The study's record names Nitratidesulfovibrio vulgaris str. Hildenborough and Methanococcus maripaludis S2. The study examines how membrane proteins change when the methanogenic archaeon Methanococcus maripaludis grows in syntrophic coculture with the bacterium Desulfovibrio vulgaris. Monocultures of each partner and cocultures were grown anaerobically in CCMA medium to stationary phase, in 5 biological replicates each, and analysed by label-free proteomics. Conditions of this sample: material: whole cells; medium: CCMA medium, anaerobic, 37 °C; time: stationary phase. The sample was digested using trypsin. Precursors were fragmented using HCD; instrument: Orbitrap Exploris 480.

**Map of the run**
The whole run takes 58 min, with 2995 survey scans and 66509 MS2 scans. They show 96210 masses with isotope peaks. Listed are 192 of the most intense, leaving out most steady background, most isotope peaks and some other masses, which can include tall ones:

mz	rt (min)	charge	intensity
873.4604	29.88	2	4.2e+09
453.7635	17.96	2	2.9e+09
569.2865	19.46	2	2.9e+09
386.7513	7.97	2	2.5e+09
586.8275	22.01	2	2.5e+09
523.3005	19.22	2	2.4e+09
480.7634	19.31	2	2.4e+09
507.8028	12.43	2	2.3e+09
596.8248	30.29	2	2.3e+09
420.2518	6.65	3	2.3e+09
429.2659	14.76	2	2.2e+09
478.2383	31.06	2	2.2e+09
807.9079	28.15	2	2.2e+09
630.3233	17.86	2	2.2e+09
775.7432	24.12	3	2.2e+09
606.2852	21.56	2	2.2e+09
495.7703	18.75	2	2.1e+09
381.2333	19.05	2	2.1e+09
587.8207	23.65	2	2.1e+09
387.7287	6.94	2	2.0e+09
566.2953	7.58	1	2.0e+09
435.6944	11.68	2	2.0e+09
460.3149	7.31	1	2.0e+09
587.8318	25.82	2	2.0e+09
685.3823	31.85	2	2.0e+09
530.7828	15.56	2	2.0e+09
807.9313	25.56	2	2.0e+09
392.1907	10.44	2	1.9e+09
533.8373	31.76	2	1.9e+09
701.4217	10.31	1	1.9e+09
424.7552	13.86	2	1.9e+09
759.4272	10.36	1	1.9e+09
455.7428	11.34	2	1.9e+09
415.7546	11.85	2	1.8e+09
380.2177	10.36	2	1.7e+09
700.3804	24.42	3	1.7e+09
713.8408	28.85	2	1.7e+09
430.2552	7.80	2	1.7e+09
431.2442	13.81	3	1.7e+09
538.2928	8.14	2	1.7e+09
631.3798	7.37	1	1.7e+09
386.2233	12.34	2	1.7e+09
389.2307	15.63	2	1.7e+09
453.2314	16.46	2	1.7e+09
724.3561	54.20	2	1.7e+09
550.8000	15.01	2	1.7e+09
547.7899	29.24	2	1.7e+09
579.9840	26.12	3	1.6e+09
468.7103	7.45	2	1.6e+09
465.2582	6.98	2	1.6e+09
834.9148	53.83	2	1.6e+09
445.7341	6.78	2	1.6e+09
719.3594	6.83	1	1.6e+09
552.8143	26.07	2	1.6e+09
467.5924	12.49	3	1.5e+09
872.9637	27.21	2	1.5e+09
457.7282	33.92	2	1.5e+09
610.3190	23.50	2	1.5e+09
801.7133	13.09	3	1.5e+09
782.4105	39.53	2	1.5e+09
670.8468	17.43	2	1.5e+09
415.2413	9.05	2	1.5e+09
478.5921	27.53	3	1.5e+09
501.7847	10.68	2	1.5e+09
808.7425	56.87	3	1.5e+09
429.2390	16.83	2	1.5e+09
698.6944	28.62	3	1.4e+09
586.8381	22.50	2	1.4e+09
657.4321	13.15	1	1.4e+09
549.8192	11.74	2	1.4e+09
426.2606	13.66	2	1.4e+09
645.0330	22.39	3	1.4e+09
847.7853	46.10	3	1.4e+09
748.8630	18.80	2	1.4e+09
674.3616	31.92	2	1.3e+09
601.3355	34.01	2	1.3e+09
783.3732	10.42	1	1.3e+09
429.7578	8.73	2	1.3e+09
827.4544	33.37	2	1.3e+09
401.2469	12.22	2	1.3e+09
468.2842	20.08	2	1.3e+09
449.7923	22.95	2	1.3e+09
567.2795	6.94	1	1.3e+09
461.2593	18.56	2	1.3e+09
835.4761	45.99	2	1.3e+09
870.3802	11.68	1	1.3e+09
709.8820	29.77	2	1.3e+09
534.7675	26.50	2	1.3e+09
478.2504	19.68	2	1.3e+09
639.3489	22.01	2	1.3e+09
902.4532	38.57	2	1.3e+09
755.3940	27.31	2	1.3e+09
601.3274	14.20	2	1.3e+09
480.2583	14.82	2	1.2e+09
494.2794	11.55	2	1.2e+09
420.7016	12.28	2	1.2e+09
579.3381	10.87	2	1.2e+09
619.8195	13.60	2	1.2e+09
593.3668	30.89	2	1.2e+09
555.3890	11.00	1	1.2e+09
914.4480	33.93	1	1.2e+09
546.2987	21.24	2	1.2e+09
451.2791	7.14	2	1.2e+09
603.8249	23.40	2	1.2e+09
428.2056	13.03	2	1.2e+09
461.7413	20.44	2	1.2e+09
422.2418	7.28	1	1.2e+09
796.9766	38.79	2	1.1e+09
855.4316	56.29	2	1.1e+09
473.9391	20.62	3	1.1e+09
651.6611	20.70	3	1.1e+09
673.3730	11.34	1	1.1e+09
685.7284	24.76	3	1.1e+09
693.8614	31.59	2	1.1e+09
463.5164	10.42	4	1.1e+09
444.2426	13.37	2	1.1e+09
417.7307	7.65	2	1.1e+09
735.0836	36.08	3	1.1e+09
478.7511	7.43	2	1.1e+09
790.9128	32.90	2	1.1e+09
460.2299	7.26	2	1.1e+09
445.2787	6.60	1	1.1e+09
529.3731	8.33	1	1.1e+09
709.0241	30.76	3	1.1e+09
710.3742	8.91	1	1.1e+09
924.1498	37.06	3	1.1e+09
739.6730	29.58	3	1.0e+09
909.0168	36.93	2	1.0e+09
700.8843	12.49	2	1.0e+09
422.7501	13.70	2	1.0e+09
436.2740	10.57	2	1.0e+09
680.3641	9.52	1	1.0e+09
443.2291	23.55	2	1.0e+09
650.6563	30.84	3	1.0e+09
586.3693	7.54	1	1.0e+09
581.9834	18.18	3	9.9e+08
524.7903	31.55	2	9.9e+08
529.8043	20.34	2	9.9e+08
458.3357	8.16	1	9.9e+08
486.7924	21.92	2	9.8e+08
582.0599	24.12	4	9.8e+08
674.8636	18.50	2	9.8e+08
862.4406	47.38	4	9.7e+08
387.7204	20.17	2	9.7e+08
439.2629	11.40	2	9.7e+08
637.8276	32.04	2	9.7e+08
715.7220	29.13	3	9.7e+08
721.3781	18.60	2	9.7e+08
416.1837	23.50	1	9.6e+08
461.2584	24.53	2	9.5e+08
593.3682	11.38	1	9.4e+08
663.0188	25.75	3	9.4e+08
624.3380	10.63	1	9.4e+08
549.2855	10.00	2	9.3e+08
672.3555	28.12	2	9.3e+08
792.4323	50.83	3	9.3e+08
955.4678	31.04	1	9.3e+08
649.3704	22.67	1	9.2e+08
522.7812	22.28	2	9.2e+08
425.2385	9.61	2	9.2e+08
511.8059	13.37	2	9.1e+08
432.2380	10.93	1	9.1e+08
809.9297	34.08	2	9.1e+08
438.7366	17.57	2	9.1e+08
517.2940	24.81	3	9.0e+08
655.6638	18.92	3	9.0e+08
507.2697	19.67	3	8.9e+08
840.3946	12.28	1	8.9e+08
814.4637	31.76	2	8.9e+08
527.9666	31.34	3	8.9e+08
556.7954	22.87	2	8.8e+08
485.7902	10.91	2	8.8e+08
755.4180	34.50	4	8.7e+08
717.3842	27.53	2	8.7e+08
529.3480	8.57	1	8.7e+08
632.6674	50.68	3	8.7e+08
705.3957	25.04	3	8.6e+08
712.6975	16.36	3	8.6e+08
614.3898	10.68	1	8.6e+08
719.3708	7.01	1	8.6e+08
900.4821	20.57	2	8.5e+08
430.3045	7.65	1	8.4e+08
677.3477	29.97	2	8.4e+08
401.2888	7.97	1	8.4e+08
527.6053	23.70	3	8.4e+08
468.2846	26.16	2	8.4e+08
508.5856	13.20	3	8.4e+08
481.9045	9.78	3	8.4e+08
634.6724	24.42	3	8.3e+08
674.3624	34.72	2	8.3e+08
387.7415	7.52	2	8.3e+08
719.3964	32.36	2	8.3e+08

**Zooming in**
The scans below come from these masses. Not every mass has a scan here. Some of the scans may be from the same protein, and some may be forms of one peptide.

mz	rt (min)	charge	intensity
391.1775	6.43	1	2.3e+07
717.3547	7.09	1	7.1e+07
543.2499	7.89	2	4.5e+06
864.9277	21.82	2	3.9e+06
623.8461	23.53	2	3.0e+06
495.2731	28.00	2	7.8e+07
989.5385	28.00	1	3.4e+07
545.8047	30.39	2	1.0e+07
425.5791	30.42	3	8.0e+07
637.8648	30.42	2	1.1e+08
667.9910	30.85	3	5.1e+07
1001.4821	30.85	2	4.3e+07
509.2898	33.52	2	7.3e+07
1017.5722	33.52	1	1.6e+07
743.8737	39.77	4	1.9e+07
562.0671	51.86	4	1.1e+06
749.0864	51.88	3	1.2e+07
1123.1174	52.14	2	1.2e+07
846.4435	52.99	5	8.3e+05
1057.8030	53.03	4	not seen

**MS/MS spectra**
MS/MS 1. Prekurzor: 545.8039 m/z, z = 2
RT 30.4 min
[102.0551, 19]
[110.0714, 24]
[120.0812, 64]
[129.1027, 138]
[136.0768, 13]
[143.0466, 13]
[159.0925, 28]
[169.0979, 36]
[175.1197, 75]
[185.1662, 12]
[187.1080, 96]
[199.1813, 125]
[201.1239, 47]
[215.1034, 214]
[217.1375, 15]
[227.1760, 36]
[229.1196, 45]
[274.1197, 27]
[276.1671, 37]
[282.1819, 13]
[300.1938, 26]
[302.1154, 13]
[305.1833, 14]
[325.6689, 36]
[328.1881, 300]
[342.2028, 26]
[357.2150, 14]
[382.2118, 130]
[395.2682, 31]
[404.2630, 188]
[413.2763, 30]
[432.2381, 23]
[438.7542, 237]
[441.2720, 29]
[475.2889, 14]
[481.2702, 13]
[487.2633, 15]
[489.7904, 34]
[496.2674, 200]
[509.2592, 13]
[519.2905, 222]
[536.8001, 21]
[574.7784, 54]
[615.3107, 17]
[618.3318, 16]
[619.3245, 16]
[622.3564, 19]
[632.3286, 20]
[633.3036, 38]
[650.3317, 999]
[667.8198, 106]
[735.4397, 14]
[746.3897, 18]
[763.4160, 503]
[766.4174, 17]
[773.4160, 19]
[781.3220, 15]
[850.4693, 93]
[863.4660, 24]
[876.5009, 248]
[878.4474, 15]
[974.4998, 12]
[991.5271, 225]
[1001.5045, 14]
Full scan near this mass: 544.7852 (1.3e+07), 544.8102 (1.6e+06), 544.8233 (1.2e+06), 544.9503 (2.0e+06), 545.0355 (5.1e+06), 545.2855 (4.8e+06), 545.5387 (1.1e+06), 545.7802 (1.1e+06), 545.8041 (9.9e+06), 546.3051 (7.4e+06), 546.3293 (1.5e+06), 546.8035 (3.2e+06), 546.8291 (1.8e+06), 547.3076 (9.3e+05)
Ions assigned: y1+ = 175.1197; a2+ = 187.1080; int. LI-CO = 199.1813; int. DL-CO = 201.1239; b2+ = 215.1034; int. LI = 227.1760; int. DL = 229.1196; y2+ = 276.1671; a3+ = 300.1938; y5++ = 325.6689; b3+ = 328.1881; int. DLI = 342.2028; y6++ = 382.2118; y3+ = 404.2630; a4+ = 413.2763; y7++ = 438.7542; b4+ = 441.2720; y8-H2O++ = 487.2633; y8++ = 496.2674; y4+ = 519.2905; precursor-H2O++ = 536.8001; y5-NH3+ = 633.3036; y5+ = 650.3317; y6-NH3+ = 746.3897; y6+ = 763.4160; y7+ = 876.5009; y8-NH3+ = 974.4998; y8+ = 991.5271
Best match: VDLIMDKTR (very high, 99%)

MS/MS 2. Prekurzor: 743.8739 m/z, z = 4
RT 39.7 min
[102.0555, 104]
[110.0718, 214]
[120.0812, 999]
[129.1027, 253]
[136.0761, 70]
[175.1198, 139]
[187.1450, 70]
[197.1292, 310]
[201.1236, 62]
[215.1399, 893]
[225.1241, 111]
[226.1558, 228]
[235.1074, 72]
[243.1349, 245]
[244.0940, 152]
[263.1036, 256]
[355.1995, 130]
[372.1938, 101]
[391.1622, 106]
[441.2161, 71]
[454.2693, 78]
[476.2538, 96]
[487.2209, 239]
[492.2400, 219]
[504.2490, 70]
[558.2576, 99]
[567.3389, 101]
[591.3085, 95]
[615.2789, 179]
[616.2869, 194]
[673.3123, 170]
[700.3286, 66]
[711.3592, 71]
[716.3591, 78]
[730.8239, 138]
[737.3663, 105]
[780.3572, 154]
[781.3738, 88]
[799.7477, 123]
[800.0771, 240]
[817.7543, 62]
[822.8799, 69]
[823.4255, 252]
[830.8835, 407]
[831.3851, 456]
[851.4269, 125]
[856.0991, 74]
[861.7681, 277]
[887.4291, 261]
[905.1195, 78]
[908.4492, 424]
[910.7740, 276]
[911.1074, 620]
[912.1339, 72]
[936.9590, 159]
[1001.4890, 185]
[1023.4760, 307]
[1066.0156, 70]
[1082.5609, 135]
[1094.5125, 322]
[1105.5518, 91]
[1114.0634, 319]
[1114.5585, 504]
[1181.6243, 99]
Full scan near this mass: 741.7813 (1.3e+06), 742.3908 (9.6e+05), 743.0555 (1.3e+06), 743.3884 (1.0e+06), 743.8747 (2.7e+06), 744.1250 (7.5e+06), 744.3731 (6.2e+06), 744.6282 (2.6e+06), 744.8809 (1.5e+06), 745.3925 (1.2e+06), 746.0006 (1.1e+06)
Ions assigned: a1+ = 102.0555; imm(H) = 110.0718; imm(F) = 120.0812; imm(Y) = 136.0761; y1+ = 175.1198; int. TV = 201.1236; a2+ = 215.1399; b2-H2O+ = 225.1241; int. PK = 226.1558; int. FD-CO = 235.1074; b2+ = 243.1349; int. DAG = 244.0940; int. FD = 263.1036; int. PKE = 355.1995; b3-H2O+ = 372.1938; int. FDAG = 391.1622; int. PKEV = 454.2693; b4-H2O+ = 487.2209; y3+ = 492.2400; b5-H2O+ = 558.2576; y4+ = 591.3085; b6-H2O+ = 615.2789; y10++ = 616.2869; y11++ = 673.3123; y12++ = 730.8239; y13++ = 780.3572; y21+++ = 799.7477; y21+++ M+1 = 800.0771; y22+++ = 823.4255; y14++ = 830.8835; y14++ M+1 = 831.3851; y6+ = 851.4269; y23+++ = 861.7681; y15++ = 887.4291; y7+ = 908.4492; y16++ = 936.9590; y17++ = 1001.4890; y8+ = 1023.4760; b10-H2O+ = 1082.5609; y9+ = 1094.5125; y19-NH3++ = 1105.5518; y19++ = 1114.0634; y19++ M+1 = 1114.5585; b11-H2O+ = 1181.6243
Best match: ELFDAGLPKEVLTVDNHADGPYVWMR (very high, 99%)

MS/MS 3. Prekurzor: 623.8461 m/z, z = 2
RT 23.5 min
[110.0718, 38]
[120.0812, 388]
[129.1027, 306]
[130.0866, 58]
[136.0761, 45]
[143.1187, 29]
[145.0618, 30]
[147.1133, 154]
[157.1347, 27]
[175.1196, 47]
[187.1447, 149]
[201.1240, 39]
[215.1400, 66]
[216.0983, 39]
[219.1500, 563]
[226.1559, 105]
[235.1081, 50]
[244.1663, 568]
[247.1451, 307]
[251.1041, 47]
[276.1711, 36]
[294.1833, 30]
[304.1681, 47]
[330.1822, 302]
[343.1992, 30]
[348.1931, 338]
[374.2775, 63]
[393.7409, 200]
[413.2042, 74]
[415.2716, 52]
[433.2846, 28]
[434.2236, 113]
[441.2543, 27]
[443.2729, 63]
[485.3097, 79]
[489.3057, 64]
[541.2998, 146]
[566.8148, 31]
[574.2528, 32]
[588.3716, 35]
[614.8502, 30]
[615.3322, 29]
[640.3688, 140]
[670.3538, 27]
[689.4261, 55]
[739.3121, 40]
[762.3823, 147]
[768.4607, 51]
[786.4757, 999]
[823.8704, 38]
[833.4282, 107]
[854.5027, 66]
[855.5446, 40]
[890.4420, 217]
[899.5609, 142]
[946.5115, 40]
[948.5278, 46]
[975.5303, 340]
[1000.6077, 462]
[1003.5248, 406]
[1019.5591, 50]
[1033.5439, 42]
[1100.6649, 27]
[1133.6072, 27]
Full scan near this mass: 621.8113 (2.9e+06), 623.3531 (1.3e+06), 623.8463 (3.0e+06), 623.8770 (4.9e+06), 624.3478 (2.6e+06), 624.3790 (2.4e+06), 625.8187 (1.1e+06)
Ions assigned: imm(F) = 120.0812; y1-H2O+ = 129.1027; y1-NH3+ = 130.0866; y1+ = 147.1133; y2-H2O+ = 226.1559; y2+ = 244.1663; y5+ = 485.3097; precursor-NH3++ = 615.3322; b6+ = 762.3823; b8+ = 890.4420; a9+ = 975.5303; b9+ = 1003.5248
Best match: TRELFDAGLPK (very high, 99%)
Likely interfering peptide: FVTLPTVDKVK, charge 2, m/z 623.88; its peaks: b2+ = 247.1451; b3+ = 348.1931; y3+ = 374.2775; y4+ = 489.3057; y5+ = 588.3716; y6+ = 689.4261; y7+ = 786.4757; y8+ = 899.5609; y9+ = 1000.6077

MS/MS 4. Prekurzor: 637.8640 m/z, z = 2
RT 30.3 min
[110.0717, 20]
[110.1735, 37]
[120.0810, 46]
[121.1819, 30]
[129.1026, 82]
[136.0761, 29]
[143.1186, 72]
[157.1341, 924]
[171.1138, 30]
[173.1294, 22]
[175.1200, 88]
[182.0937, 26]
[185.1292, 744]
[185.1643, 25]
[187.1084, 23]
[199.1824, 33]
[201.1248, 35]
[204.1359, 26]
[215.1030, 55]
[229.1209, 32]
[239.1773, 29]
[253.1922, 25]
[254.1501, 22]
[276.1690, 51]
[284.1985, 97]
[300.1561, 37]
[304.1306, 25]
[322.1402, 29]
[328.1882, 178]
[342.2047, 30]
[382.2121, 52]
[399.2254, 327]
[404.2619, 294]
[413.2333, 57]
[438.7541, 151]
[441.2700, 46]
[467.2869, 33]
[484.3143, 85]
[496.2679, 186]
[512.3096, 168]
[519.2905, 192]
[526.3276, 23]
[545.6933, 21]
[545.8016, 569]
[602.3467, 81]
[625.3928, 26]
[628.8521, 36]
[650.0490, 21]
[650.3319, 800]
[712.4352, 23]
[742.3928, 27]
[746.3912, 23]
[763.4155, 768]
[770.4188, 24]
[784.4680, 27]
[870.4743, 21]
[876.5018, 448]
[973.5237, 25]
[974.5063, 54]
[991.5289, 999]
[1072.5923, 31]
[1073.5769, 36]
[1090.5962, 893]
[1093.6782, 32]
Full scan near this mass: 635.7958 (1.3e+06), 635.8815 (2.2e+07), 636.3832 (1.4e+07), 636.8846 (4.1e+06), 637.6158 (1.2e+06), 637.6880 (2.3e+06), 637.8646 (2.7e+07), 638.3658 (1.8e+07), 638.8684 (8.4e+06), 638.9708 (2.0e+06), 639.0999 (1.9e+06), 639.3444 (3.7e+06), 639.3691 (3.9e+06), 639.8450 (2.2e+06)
Relative to scan 1, the neutral mass is about 184.12 Da heavier. Recurring here: that scan's y4+, y5+, y6+, y6++, y7+, y7++, y8+ and y8++. Shifted by that mass: scan 1's b2+ to 399.2254 (b4+ here), b3+ to 512.3096 (b5+ here), b4+ to 625.3928 (b6+ here).
Ions assigned: a2+ = 157.1341; y1+ = 175.1200; b2+ = 185.1292; int. VD-CO = 187.1084; int. DL-CO = 201.1248; int. VD = 215.1030; int. DL = 229.1209; y2+ = 276.1690; b3+ = 284.1985; int. IVD = 328.1882; int. DLI = 342.2047; y6++ = 382.2121; b4+ = 399.2254; y3+ = 404.2619; y7++ = 438.7541; int. IVDL = 441.2700; a5+ = 484.3143; y8++ = 496.2679; b5+ = 512.3096; y4+ = 519.2905; y9++ = 545.8016; y10++ = 602.3467; b6+ = 625.3928; precursor-H2O++ = 628.8521; y5+ = 650.3319; y6-NH3+ = 746.3912; y6+ = 763.4155; y7+ = 876.5018; y8-H2O+ = 973.5237; y8-NH3+ = 974.5063; y8+ = 991.5289; y9-H2O+ = 1072.5923; y9-NH3+ = 1073.5769; y9+ = 1090.5962
Best match: AIVDLIMDKTR (very high, 99%)

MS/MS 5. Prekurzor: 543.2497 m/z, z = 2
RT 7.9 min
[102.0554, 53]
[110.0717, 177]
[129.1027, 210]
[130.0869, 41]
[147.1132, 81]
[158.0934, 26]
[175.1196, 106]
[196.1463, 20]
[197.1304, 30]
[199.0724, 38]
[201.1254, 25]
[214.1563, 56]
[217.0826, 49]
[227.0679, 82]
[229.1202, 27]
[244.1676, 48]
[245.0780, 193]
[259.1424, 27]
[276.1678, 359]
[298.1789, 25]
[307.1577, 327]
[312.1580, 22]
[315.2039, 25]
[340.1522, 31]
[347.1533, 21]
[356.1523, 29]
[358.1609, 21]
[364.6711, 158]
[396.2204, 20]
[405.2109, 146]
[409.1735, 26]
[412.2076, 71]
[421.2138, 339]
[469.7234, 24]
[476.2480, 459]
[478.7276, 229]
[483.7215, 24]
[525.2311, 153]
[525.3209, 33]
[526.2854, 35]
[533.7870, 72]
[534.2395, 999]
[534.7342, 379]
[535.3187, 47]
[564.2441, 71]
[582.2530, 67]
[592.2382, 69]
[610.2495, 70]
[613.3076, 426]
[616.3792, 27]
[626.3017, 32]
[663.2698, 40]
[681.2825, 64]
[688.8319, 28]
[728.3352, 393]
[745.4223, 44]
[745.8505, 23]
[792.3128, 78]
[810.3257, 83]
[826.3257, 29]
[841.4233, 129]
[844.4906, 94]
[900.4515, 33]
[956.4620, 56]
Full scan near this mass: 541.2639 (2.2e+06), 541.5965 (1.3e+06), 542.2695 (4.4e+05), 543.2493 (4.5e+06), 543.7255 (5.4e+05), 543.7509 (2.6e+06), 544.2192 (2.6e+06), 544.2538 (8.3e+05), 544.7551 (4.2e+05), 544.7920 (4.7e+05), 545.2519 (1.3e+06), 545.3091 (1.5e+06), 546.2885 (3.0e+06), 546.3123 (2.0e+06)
Ions assigned: a1+ = 102.0554; imm(H) = 110.0717; y1-NH3+ = 158.0934; y1+ = 175.1196; int. DL-CO = 201.1254; a2+ = 217.0826; b2-H2O+ = 227.0679; int. DL = 229.1202; b2+ = 245.0780; y2-NH3+ = 259.1424; y2+ = 276.1678; y5++ = 307.1577; b3-H2O+ = 340.1522; b3+ = 358.1609; y6++ = 364.6711; y3+ = 405.2109; y7-H2O++ = 412.2076; y7++ = 421.2138; y8-H2O++ = 469.7234; y4+ = 476.2480; y8++ = 478.7276; precursor-H2O++ = 534.2395; precursor-NH3++ = 534.7342; a5+ = 582.2530; b5-H2O+ = 592.2382; b5+ = 610.2495; y5+ = 613.3076; b6-H2O+ = 663.2698; b6+ = 681.2825; y6+ = 728.3352; b7-H2O+ = 792.3128; b7+ = 810.3257; y7+ = 841.4233
Best match: EDLDHAETR (very high, 99%)

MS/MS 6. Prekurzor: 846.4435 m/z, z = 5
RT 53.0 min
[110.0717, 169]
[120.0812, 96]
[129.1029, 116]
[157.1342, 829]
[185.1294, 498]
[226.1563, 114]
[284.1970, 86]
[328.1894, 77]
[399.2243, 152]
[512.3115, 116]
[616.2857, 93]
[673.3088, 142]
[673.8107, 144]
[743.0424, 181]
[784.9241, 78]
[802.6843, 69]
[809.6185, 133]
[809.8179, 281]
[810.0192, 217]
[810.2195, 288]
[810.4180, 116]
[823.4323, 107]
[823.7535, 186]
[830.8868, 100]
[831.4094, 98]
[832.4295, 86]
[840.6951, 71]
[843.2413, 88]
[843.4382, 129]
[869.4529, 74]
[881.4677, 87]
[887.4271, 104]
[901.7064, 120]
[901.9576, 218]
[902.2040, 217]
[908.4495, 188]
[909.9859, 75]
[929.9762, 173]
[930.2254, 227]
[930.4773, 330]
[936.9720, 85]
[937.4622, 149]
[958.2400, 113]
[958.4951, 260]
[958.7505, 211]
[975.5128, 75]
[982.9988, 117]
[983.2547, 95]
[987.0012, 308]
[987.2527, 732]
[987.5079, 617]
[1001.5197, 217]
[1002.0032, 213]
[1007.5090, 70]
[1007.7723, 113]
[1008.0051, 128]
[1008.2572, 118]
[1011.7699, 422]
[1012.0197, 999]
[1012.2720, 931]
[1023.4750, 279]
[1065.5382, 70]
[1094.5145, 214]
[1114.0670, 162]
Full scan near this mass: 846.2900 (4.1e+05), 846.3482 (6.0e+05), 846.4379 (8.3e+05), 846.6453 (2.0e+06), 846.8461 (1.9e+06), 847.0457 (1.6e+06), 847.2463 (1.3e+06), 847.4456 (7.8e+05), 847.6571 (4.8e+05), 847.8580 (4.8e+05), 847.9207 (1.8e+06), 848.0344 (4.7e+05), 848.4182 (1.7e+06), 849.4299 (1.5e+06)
Compared with scan 2, the neutral mass is about 1255.71 Da heavier. The peaks in common include scan 2's y9+, y10++, y11++, y14++, y15++, y16++, y19++ and y22+++.
Ions assigned: imm(H) = 110.0717; imm(F) = 120.0812; a2+ = 157.1342; b2+ = 185.1294; b3+ = 284.1970; int. IVD = 328.1894; b4+ = 399.2243; b5+ = 512.3115; y10++ = 616.2857; y11++ = 673.3088; y11++ M+1 = 673.8107; y19+++ = 743.0424; y35^5 = 809.6185; y35^5 M+1 = 809.8179; y35^5 M+2 = 810.0192; y35^5 M+3 = 810.2195; y22+++ = 823.4323; y14++ = 830.8868; y15++ = 887.4271; y7+ = 908.4495; y16++ = 936.9720; b18++ = 1001.5197; y8+ = 1023.4750; y18++ = 1065.5382; y9+ = 1094.5145; y19++ = 1114.0670
Best match: AIVDLIMDKTRELFDAGLPKEVLTVDNHADGPYVWMR (high, 90%)

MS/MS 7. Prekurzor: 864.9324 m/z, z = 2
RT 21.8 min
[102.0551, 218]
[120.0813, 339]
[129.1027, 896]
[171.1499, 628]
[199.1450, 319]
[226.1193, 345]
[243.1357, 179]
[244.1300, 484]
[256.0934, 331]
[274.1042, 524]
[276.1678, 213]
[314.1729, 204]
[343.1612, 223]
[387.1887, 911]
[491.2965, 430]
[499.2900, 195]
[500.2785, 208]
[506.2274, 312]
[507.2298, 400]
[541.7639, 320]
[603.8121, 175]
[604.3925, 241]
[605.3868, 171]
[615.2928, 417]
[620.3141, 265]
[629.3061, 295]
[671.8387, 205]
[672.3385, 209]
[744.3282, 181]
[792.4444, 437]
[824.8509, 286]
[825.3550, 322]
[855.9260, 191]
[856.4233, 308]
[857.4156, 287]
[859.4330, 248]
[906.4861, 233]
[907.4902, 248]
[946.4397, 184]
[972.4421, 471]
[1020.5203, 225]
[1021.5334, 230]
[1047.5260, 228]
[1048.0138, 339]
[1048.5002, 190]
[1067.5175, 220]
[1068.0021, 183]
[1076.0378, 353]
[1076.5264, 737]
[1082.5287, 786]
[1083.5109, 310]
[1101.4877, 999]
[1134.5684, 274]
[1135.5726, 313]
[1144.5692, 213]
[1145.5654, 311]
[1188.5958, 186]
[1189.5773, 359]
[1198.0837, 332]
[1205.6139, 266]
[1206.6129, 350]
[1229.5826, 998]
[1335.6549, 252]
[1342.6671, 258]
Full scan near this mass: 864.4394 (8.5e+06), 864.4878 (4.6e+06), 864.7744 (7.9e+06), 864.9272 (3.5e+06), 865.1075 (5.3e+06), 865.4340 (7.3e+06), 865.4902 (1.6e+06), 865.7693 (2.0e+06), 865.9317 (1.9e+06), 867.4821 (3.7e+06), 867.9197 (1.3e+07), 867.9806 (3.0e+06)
Ions assigned: imm(E) = 102.0551; b3-H2O+ = 256.0934; b3+ = 274.1042; y2+ = 276.1678; b4+ = 387.1887; b5+ = 500.2785; y10++ = 615.2928; y5+ = 629.3061; y11++ = 671.8387; y11++ M+1 = 672.3385; y6+ = 744.3282; precursor-H2O++ = 855.9260; precursor-NH3++ = 856.4233; y7+ = 857.4156; y8+ = 972.4421; b10-H2O+ = 1082.5287; y9+ = 1101.4877; y10+ = 1229.5826; y11+ = 1342.6671
Best match: GSELIKEDLDH(ox)AETR (moderate, 70%)

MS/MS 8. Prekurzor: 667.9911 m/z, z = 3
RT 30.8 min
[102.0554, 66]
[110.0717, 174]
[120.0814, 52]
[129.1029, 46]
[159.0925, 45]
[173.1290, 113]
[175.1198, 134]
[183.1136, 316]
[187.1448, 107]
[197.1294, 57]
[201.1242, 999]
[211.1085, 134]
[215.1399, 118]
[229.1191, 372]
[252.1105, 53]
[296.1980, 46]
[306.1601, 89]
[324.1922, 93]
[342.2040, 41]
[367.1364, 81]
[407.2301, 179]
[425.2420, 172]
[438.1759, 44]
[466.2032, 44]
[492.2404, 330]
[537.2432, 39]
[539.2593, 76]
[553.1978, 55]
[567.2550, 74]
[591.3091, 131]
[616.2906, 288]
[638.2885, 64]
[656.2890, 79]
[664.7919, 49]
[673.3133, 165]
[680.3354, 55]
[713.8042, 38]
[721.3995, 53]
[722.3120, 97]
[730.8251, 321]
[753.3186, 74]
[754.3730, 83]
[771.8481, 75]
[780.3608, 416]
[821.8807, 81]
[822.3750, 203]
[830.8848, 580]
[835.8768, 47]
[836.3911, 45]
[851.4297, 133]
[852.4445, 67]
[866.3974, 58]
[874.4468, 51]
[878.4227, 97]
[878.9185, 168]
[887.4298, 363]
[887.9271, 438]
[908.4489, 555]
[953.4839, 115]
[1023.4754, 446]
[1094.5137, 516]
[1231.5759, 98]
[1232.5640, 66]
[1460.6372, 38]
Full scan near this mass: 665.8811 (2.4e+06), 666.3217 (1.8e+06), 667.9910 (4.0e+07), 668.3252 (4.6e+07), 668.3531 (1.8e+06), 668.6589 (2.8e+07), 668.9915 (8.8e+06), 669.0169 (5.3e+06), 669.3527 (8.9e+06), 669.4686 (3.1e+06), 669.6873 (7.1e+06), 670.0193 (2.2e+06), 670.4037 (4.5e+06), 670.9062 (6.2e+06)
Relative to scan 2, this peptide measures about 970.52 Da lighter. Shared peaks include scan 2's y6+, y8+, y10++, y11++, y12++, y13++, y14++ and y15++.
Ions assigned: a1+ = 102.0554; imm(H) = 110.0717; imm(W) = 159.0925; y1+ = 175.1198; int. LT-CO = 187.1448; int. LT-H2O = 197.1294; a2+ = 201.1242; b2-H2O+ = 211.1085; int. LT = 215.1399; b2+ = 229.1191; int. NH = 252.1105; y2+ = 306.1601; b3-H2O+ = 324.1922; b3+ = 342.2040; int. DNH = 367.1364; b4-H2O+ = 425.2420; int. DNHA = 438.1759; int. VDNH = 466.2032; y3+ = 492.2404; y4+ = 591.3091; y10++ = 616.2906; y11-NH3++ = 664.7919; y11++ = 673.3133; y12-NH3++ = 722.3120; y12++ = 730.8251; y5+ = 754.3730; y13-NH3++ = 771.8481; y13++ = 780.3608; y14-H2O++ = 821.8807; y14-NH3++ = 822.3750; y14++ = 830.8848; y6+ = 851.4297; y15-H2O++ = 878.4227; y15-NH3++ = 878.9185; y15++ = 887.4298; y15++ M+1 = 887.9271; b8+ = 908.4489; y8+ = 1023.4754; b10+ = 1094.5137; y10+ = 1231.5759; y12+ = 1460.6372
Best match: EVLTVDNHADGPYVWMR (very high, 99%)

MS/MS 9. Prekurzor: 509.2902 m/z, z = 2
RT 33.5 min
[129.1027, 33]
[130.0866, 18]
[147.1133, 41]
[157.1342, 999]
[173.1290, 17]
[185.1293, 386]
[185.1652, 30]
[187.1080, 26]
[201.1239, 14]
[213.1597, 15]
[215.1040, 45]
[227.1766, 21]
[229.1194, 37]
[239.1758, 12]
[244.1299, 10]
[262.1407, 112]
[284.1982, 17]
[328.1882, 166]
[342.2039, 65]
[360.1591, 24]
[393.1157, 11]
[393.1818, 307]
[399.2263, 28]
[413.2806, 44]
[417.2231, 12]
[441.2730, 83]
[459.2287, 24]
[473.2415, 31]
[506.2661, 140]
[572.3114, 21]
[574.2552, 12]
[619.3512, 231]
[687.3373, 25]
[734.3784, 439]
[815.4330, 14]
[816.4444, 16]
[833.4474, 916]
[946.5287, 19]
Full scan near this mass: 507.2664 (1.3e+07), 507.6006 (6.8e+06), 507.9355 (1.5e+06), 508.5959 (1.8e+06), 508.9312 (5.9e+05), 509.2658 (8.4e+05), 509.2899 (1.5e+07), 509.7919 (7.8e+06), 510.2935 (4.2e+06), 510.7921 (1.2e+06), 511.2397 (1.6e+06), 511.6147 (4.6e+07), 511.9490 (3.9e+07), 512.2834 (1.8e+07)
Against scan 4, the neutral mass is about 257.15 Da lighter. Shared peaks include scan 4's b2+, b3+ and b4+. Moved by the same mass: that scan's y3+ to 147.1133 (y1+ here), y4+ to 262.1407 (y2+ here), y5+ to 393.1818 (y3+ here), y6+ to 506.2661 (y4+ here), y7+ to 619.3512 (y5+ here).
Ions assigned: y1-H2O+ = 129.1027; y1-NH3+ = 130.0866; y1+ = 147.1133; a2+ = 157.1342; b2+ = 185.1293; int. IV-CO = 185.1652; int. VD-CO = 187.1080; int. DL-CO = 201.1239; int. IV = 213.1597; int. VD = 215.1040; int. LI = 227.1766; int. DL = 229.1194; y2-H2O+ = 244.1299; y2+ = 262.1407; b3+ = 284.1982; int. IVD = 328.1882; int. DLI = 342.2039; int. IMD = 360.1591; y3+ = 393.1818; b4+ = 399.2263; y7++ = 417.2231; int. IVDL = 441.2730; int. DLIM = 473.2415; y4+ = 506.2661; y5+ = 619.3512; y6+ = 734.3784; y7-H2O+ = 815.4330; y7+ = 833.4474; y8+ = 946.5287
Best match: AIVDLIMDK (very high, 99%)

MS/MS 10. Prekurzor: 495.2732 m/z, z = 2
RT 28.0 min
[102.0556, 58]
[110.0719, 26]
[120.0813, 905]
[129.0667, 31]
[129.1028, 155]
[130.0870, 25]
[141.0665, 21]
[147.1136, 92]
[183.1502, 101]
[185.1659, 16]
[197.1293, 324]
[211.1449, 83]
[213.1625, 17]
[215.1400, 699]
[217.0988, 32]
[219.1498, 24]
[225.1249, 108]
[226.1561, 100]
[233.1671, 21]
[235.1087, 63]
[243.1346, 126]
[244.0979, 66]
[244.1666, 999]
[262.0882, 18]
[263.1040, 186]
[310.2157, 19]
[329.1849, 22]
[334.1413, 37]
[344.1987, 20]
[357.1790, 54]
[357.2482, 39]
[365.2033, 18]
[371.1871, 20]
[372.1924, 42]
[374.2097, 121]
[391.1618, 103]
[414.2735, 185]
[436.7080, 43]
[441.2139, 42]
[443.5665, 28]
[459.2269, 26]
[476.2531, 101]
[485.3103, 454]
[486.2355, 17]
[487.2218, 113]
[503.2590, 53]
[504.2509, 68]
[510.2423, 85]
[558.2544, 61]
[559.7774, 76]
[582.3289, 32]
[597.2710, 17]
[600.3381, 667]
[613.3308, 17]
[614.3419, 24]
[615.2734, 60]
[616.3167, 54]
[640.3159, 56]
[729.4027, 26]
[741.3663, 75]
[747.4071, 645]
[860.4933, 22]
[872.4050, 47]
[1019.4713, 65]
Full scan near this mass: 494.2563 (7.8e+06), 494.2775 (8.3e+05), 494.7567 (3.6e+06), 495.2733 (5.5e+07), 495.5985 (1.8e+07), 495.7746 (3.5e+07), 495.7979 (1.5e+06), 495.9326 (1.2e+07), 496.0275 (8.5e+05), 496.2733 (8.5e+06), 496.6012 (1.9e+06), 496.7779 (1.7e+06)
Against scan 3, the neutral mass is about 257.15 Da lighter. The peaks in common include that scan's y1+, y2+ and y5+.
Ions assigned: a1+ = 102.0556; imm(F) = 120.0813; int. AG = 129.0667; y1-H2O+ = 129.1028; y1-NH3+ = 130.0870; y1+ = 147.1136; int. LP-CO = 183.1502; int. LP = 211.1449; a2+ = 215.1400; b2-H2O+ = 225.1249; y2-H2O+ = 226.1561; int. FD-CO = 235.1087; b2+ = 243.1346; y2+ = 244.1666; int. FD = 263.1040; int. FDA = 334.1413; int. DAGL = 357.1790; y3+ = 357.2482; y7-H2O++ = 365.2033; b3-H2O+ = 372.1924; y7++ = 374.2097; int. FDAG = 391.1618; y4+ = 414.2735; y5+ = 485.3103; b4-H2O+ = 487.2218; b5-H2O+ = 558.2544; y6-H2O+ = 582.3289; y6+ = 600.3381; y7-H2O+ = 729.4027; y7+ = 747.4071; y8+ = 860.4933
Best match: ELFDAGLPK (very high, 99%)
Likely interfering peptide: GVPLVFMTHEAGAR, charge 3, m/z 495.60; its peaks: y5+ = 503.2590; y6+ = 640.3159; y7+ = 741.3663; y8+ = 872.4050; y9+ = 1019.4713

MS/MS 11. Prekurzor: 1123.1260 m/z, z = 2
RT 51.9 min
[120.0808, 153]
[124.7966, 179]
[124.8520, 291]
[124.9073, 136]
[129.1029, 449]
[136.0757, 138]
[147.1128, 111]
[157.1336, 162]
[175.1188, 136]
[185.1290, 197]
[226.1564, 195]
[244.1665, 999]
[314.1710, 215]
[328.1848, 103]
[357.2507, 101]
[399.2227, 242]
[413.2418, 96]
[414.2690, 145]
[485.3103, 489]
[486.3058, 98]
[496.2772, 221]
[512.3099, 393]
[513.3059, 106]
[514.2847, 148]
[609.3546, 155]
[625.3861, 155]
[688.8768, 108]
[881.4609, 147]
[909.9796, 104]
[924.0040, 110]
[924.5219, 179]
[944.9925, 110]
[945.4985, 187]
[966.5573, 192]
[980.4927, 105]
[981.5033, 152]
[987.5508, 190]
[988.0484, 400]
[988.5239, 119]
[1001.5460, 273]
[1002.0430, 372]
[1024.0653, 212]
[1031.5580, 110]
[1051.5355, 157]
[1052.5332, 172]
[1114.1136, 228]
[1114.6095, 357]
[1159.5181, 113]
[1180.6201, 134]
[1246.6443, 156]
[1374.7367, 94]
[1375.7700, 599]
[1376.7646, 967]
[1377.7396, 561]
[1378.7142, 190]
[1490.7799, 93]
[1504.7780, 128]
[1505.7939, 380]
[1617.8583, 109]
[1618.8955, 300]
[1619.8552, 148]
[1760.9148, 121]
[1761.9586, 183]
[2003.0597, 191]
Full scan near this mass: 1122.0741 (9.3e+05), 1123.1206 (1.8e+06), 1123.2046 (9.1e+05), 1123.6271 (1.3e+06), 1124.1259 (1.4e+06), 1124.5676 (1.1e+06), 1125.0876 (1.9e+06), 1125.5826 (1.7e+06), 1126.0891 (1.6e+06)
Relative to scan 4, the neutral mass is about 970.52 Da heavier. Shared peaks include scan 4's b2+, b4+, b5+ and b6+. Moved by the same mass, divided by the ion's charge: scan 4's y7++ to 924.0040 (y16++ here).
Ions assigned: imm(F) = 120.0808; y1-H2O+ = 129.1029; y1+ = 147.1128; a2+ = 157.1336; b2+ = 185.1290; y2-H2O+ = 226.1564; y2+ = 244.1665; int. IVD = 328.1848; y3+ = 357.2507; b4+ = 399.2227; y4+ = 414.2690; y5+ = 485.3103; b5+ = 512.3099; b6+ = 625.3861; y16++ = 924.0040; b17++ = 944.9925; b17++ M+1 = 945.4985; y17++ = 981.5033; b18++ = 1001.5460; b18++ M+1 = 1002.0430; precursor-H2O++ = 1114.1136; precursor-NH3++ = 1114.6095; b15+ = 1760.9148
Best match: AIVDLIMDKTRELFDAGLPK (very high, 99%)

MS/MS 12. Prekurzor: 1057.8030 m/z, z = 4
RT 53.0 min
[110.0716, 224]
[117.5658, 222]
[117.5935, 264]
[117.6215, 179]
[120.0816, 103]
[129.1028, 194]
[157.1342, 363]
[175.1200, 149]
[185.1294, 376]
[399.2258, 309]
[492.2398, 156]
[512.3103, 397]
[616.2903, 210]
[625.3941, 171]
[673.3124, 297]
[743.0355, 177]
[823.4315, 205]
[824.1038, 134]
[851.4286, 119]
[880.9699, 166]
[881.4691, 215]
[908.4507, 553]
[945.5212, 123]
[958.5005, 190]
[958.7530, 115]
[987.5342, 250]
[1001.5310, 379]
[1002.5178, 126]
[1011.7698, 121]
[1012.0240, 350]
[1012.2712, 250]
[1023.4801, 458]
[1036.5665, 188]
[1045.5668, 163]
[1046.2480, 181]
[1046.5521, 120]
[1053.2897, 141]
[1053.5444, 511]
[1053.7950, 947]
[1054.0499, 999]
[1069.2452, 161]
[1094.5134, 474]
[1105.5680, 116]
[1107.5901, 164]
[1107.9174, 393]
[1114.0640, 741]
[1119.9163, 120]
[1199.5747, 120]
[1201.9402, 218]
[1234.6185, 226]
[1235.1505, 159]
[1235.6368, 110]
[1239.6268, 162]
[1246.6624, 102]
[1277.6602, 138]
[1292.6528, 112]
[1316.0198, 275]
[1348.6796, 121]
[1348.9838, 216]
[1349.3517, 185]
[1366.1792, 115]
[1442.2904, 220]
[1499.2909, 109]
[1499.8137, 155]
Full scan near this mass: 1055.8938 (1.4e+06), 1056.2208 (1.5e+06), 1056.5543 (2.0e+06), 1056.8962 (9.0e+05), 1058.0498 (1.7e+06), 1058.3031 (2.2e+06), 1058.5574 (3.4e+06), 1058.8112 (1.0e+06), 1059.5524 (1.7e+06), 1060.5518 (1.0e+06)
Same neutral mass as scan 6, at another charge and at about the same time. The peaks in common include scan 6's y7+, y8+, y9+, y10++, y11++, y19++, y19+++ and y22+++.
Ions assigned: imm(H) = 110.0716; imm(F) = 120.0816; a2+ = 157.1342; y1+ = 175.1200; b2+ = 185.1294; b4+ = 399.2258; y3+ = 492.2398; b5+ = 512.3103; y10++ = 616.2903; b6+ = 625.3941; y11++ = 673.3124; y19+++ = 743.0355; y22+++ = 823.4315; y6+ = 851.4286; b15++ = 880.9699; b15++ M+1 = 881.4691; y7+ = 908.4507; b18++ = 1001.5310; y35++++ = 1011.7698; y35++++ M+1 = 1012.0240; y35++++ M+2 = 1012.2712; y8+ = 1023.4801; b28+++ = 1045.5668; precursor-H2O++++ = 1053.2897; precursor-NH3++++ = 1053.5444; precursor-NH3++++ M+1 = 1053.7950; precursor-NH3++++ M+2 = 1054.0499; b29+++ = 1069.2452; y9+ = 1094.5134; b30+++ = 1107.5901; b30+++ M+1 = 1107.9174; y19++ = 1114.0640; y29+++ = 1119.9163; y31+++ = 1201.9402; y22++ = 1234.6185; y32+++ = 1239.6268; y35+++ = 1348.6796; b26++ = 1442.2904; b27++ = 1499.2909
Best match: AIVDLIMDKTRELFDAGLPKEVLTVDNHADGPYVWMR (high, 90%)

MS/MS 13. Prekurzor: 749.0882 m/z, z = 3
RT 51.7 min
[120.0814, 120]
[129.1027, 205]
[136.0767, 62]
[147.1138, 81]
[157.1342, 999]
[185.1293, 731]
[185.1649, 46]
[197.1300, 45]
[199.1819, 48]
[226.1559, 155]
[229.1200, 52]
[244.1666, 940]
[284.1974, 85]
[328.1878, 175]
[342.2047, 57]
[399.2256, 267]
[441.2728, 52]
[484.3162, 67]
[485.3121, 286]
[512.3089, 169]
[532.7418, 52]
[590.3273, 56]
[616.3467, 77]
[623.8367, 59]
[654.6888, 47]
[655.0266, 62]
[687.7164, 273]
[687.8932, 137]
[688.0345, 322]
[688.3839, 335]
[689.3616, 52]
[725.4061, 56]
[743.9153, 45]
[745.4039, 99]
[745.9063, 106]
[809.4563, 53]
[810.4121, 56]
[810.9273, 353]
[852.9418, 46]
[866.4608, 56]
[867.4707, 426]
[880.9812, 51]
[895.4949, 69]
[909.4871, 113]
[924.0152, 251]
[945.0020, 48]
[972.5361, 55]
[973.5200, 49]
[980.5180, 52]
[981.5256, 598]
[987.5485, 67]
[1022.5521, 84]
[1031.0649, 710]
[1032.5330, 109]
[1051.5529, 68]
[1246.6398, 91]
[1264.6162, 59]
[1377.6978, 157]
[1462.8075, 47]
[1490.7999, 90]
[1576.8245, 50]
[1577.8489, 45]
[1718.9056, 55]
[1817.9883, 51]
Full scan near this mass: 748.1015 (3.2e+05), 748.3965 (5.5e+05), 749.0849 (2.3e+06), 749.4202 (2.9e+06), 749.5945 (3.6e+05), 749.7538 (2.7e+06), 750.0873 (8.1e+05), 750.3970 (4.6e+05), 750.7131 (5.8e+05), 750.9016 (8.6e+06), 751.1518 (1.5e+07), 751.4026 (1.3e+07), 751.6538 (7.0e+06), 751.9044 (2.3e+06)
Same neutral mass as scan 11, at another charge and at about the same time. Shared peaks include scan 11's b4+, b5+, b17++, y1+, y2+, y5+, y16++ and y17++.
Ions assigned: imm(F) = 120.0814; y1-H2O+ = 129.1027; y1+ = 147.1138; a2+ = 157.1342; b2+ = 185.1293; y2-H2O+ = 226.1559; int. DL = 229.1200; y2+ = 244.1666; b3+ = 284.1974; int. IVD = 328.1878; int. DLI = 342.2047; b4+ = 399.2256; int. IVDL = 441.2728; a5+ = 484.3162; y5+ = 485.3121; b5+ = 512.3089; y11++ = 623.8367; y17+++ = 654.6888; y17+++ M+1 = 655.0266; y12++ = 687.8932; y19+++ = 725.4061; y13++ = 745.4039; y13++ M+1 = 745.9063; y14++ = 810.9273; y15++ = 867.4707; b15++ = 880.9812; y16++ = 924.0152; b17++ = 945.0020; y17++ = 981.5256; y18-NH3++ = 1022.5521; y18++ = 1031.0649
Best match: AIVDLIMDKTRELFDAGLPK (very high, 99%)

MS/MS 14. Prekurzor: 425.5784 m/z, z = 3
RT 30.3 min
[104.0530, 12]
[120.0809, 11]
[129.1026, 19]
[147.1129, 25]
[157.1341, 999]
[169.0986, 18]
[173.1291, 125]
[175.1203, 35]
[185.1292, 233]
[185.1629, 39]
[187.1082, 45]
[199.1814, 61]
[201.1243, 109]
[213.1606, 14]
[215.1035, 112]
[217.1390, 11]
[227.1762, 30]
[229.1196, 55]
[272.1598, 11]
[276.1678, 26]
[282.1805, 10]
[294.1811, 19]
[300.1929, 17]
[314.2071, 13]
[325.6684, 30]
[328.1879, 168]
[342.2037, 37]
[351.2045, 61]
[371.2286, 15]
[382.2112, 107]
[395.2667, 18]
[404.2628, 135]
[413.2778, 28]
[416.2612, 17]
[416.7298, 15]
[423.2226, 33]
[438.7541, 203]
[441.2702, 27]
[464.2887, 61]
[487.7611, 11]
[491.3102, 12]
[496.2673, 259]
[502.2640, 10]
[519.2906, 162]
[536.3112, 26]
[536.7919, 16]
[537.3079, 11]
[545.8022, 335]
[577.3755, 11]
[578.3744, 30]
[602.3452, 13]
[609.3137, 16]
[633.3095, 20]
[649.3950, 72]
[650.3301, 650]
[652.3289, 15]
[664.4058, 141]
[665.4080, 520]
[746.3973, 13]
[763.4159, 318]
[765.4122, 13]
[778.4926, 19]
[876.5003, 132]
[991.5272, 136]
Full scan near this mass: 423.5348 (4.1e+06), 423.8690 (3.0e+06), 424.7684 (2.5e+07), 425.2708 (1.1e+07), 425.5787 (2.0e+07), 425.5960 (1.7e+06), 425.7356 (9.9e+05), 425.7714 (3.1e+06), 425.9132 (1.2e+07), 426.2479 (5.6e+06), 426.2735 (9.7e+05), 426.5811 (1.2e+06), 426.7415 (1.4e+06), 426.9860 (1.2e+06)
Same neutral mass as scan 4, at another charge and at about the same time. The peaks in common include that scan's y6+, y6++, y7+, y7++, y8+, y8++, y9++ and y10++.
Ions assigned: imm(M) = 104.0530; a2+ = 157.1341; y1+ = 175.1203; b2+ = 185.1292; int. VD-CO = 187.1082; int. LI-CO = 199.1814; int. DL-CO = 201.1243; int. IV = 213.1606; int. VD = 215.1035; int. LI = 227.1762; int. DL = 229.1196; y2+ = 276.1678; y5++ = 325.6684; int. IVD = 328.1879; int. DLI = 342.2037; y6++ = 382.2112; y3+ = 404.2628; y7++ = 438.7541; int. IVDL = 441.2702; y8++ = 496.2673; y4-NH3+ = 502.2640; y4+ = 519.2906; y9-H2O++ = 536.7919; y9++ = 545.8022; y10++ = 602.3452; y5-NH3+ = 633.3095; y5+ = 650.3301; y6+ = 763.4159; y7+ = 876.5003; y8+ = 991.5272
Best match: AIVDLIMDKTR (very high, 99%)
Likely interfering peptide: AISIIGFK, charge 2, m/z 424.77; its peaks: y1+ = 147.1129; b3+ = 272.1598; y2+ = 294.1811; y3+ = 351.2045; y4+ = 464.2887; y5+ = 577.3755; y6+ = 664.4058

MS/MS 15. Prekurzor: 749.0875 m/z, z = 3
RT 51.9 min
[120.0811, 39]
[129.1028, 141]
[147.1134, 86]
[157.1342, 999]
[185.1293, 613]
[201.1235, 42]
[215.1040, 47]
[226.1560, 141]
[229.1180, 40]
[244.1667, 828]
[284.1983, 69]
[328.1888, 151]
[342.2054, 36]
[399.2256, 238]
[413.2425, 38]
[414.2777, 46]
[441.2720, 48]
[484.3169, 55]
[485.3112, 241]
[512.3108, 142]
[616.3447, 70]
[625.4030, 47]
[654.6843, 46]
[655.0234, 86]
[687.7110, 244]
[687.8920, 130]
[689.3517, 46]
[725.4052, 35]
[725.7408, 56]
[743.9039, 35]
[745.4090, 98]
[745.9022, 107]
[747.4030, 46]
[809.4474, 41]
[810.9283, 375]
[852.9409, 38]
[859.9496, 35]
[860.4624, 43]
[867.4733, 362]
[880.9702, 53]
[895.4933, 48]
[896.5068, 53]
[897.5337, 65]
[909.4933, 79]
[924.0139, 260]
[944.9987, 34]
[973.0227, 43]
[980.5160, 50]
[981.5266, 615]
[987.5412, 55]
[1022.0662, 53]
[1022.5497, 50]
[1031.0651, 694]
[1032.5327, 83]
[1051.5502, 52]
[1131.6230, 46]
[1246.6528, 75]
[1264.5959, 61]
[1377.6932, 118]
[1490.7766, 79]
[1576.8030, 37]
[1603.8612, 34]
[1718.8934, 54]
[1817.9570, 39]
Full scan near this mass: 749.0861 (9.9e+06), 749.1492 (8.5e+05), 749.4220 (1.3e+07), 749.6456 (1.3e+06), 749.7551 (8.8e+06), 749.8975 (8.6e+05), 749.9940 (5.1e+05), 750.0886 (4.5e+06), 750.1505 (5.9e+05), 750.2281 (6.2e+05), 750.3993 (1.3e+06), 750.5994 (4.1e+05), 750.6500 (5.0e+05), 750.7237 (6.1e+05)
The same precursor as scan 13 and at about the same time. Shared peaks include that scan's y13++, y14++, y15++, y16++, y17++, y17+++, y18++ and y19+++.
Ions assigned: imm(F) = 120.0811; y1-H2O+ = 129.1028; y1+ = 147.1134; a2+ = 157.1342; b2+ = 185.1293; int. DL-CO = 201.1235; int. VD = 215.1040; y2-H2O+ = 226.1560; int. DL = 229.1180; y2+ = 244.1667; b3+ = 284.1983; int. IVD = 328.1888; int. DLI = 342.2054; b4+ = 399.2256; y4+ = 414.2777; int. IVDL = 441.2720; a5+ = 484.3169; y5+ = 485.3112; b5+ = 512.3108; y17+++ = 654.6843; y17+++ M+1 = 655.0234; y18+++ = 687.7110; y12++ = 687.8920; y19+++ = 725.4052; y19+++ M+1 = 725.7408; y13++ = 745.4090; y7+ = 747.4030; y14++ = 810.9283; y15++ = 867.4733; b15++ = 880.9702; y16++ = 924.0139; b17++ = 944.9987; y17++ = 981.5266; y18-NH3++ = 1022.5497; y18++ = 1031.0651
Best match: AIVDLIMDKTRELFDAGLPK (very high, 99%)

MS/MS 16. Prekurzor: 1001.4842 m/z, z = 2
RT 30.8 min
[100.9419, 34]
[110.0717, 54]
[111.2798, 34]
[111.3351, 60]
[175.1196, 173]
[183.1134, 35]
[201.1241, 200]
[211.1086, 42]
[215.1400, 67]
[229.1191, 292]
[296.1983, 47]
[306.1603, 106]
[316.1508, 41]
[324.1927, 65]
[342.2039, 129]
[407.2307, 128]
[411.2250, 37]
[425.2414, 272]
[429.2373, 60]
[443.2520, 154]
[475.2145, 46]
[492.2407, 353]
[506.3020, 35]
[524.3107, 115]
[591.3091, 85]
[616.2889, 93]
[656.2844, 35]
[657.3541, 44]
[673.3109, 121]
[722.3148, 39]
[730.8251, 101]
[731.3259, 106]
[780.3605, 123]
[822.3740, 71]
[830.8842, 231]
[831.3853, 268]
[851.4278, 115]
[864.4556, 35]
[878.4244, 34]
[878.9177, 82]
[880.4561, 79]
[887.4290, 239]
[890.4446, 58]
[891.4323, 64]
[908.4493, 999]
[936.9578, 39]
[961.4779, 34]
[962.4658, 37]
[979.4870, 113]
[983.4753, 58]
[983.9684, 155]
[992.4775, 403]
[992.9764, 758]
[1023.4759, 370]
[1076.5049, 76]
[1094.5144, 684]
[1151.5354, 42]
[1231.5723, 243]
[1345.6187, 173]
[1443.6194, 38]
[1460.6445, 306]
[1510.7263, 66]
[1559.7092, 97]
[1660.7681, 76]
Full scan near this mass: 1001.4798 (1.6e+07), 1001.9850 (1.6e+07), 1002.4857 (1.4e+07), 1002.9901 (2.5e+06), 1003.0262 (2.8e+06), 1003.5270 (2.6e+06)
The same neutral mass as scan 8, in a different charge state and at about the same time. Recurring here: that scan's y10+, y10++, y11++, y12+, y12++, y13++, y14++ and y15++.
Ions assigned: imm(H) = 110.0717; y1+ = 175.1196; a2+ = 201.1241; b2-H2O+ = 211.1086; int. LT = 215.1400; b2+ = 229.1191; y2+ = 306.1603; int. TVD = 316.1508; b3-H2O+ = 324.1927; b3+ = 342.2039; b4-H2O+ = 425.2414; int. LTVD = 429.2373; b4+ = 443.2520; y3-NH3+ = 475.2145; y3+ = 492.2407; b5-H2O+ = 524.3107; y4+ = 591.3091; y10++ = 616.2889; b6+ = 657.3541; y11++ = 673.3109; y12-NH3++ = 722.3148; y12++ = 730.8251; y12++ M+1 = 731.3259; y13++ = 780.3605; y14-NH3++ = 822.3740; y14++ = 830.8842; y14++ M+1 = 831.3853; y6+ = 851.4278; y15-H2O++ = 878.4244; y15-NH3++ = 878.9177; a8+ = 880.4561; y15++ = 887.4290; b8-H2O+ = 890.4446; b8-NH3+ = 891.4323; b8+ = 908.4493; y16++ = 936.9578; b9-H2O+ = 961.4779; b9-NH3+ = 962.4658; b9+ = 979.4870; precursor-H2O++ = 992.4775; precursor-NH3++ = 992.9764; y8+ = 1023.4759; b10-H2O+ = 1076.5049; b10+ = 1094.5144; b11+ = 1151.5354; y10+ = 1231.5723; y11+ = 1345.6187; y12-NH3+ = 1443.6194; y12+ = 1460.6445; b14+ = 1510.7263; y13+ = 1559.7092; y14+ = 1660.7681
Best match: EVLTVDNHADGPYVWMR (very high, 99%)

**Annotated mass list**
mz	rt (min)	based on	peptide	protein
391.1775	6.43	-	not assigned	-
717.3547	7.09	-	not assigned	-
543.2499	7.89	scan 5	EDLDHAETR	Pre-heme d1 synthase (Q72DS2)
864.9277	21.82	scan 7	GSELIKEDLDH(ox)AETR (uncertain)	Pre-heme d1 synthase (Q72DS2), if the peptide is right
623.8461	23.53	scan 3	TRELFDAGLPK	Pre-heme d1 synthase (Q72DS2)
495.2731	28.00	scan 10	ELFDAGLPK	Pre-heme d1 synthase (Q72DS2)
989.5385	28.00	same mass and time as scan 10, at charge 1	ELFDAGLPK	Pre-heme d1 synthase (Q72DS2)
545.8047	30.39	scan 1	VDLIMDKTR	Pre-heme d1 synthase (Q72DS2)
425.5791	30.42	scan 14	AIVDLIMDKTR	Pre-heme d1 synthase (Q72DS2)
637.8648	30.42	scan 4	AIVDLIMDKTR	Pre-heme d1 synthase (Q72DS2)
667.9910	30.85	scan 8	EVLTVDNHADGPYVWMR	Pre-heme d1 synthase (Q72DS2)
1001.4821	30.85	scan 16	EVLTVDNHADGPYVWMR	Pre-heme d1 synthase (Q72DS2)
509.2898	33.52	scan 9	AIVDLIMDK	Pre-heme d1 synthase (Q72DS2)
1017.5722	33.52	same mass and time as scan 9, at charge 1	AIVDLIMDK	Pre-heme d1 synthase (Q72DS2)
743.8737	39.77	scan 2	ELFDAGLPKEVLTVDNHADGPYVWMR	Pre-heme d1 synthase (Q72DS2)
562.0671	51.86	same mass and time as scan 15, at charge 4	AIVDLIMDKTRELFDAGLPK	Pre-heme d1 synthase (Q72DS2)
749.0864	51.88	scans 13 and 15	AIVDLIMDKTRELFDAGLPK	Pre-heme d1 synthase (Q72DS2)
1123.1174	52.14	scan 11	AIVDLIMDKTRELFDAGLPK	Pre-heme d1 synthase (Q72DS2)
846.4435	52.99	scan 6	AIVDLIMDKTRELFDAGLPKEVLTVDNHADGPYVWMR	Pre-heme d1 synthase (Q72DS2)
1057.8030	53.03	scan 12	AIVDLIMDKTRELFDAGLPKEVLTVDNHADGPYVWMR	Pre-heme d1 synthase (Q72DS2)

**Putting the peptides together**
- Scans 1, 2, 3, 4, 5, 6, 8, 9, 10, 11, 12, 13, 14, 15 and 16: 10 peptides of Pre-heme d1 synthase (DVU_0857, Q72DS2, Nitratidesulfovibrio vulgaris). These scans cover residues 226-271 of its 393 residues. Scan 7 may belong here too.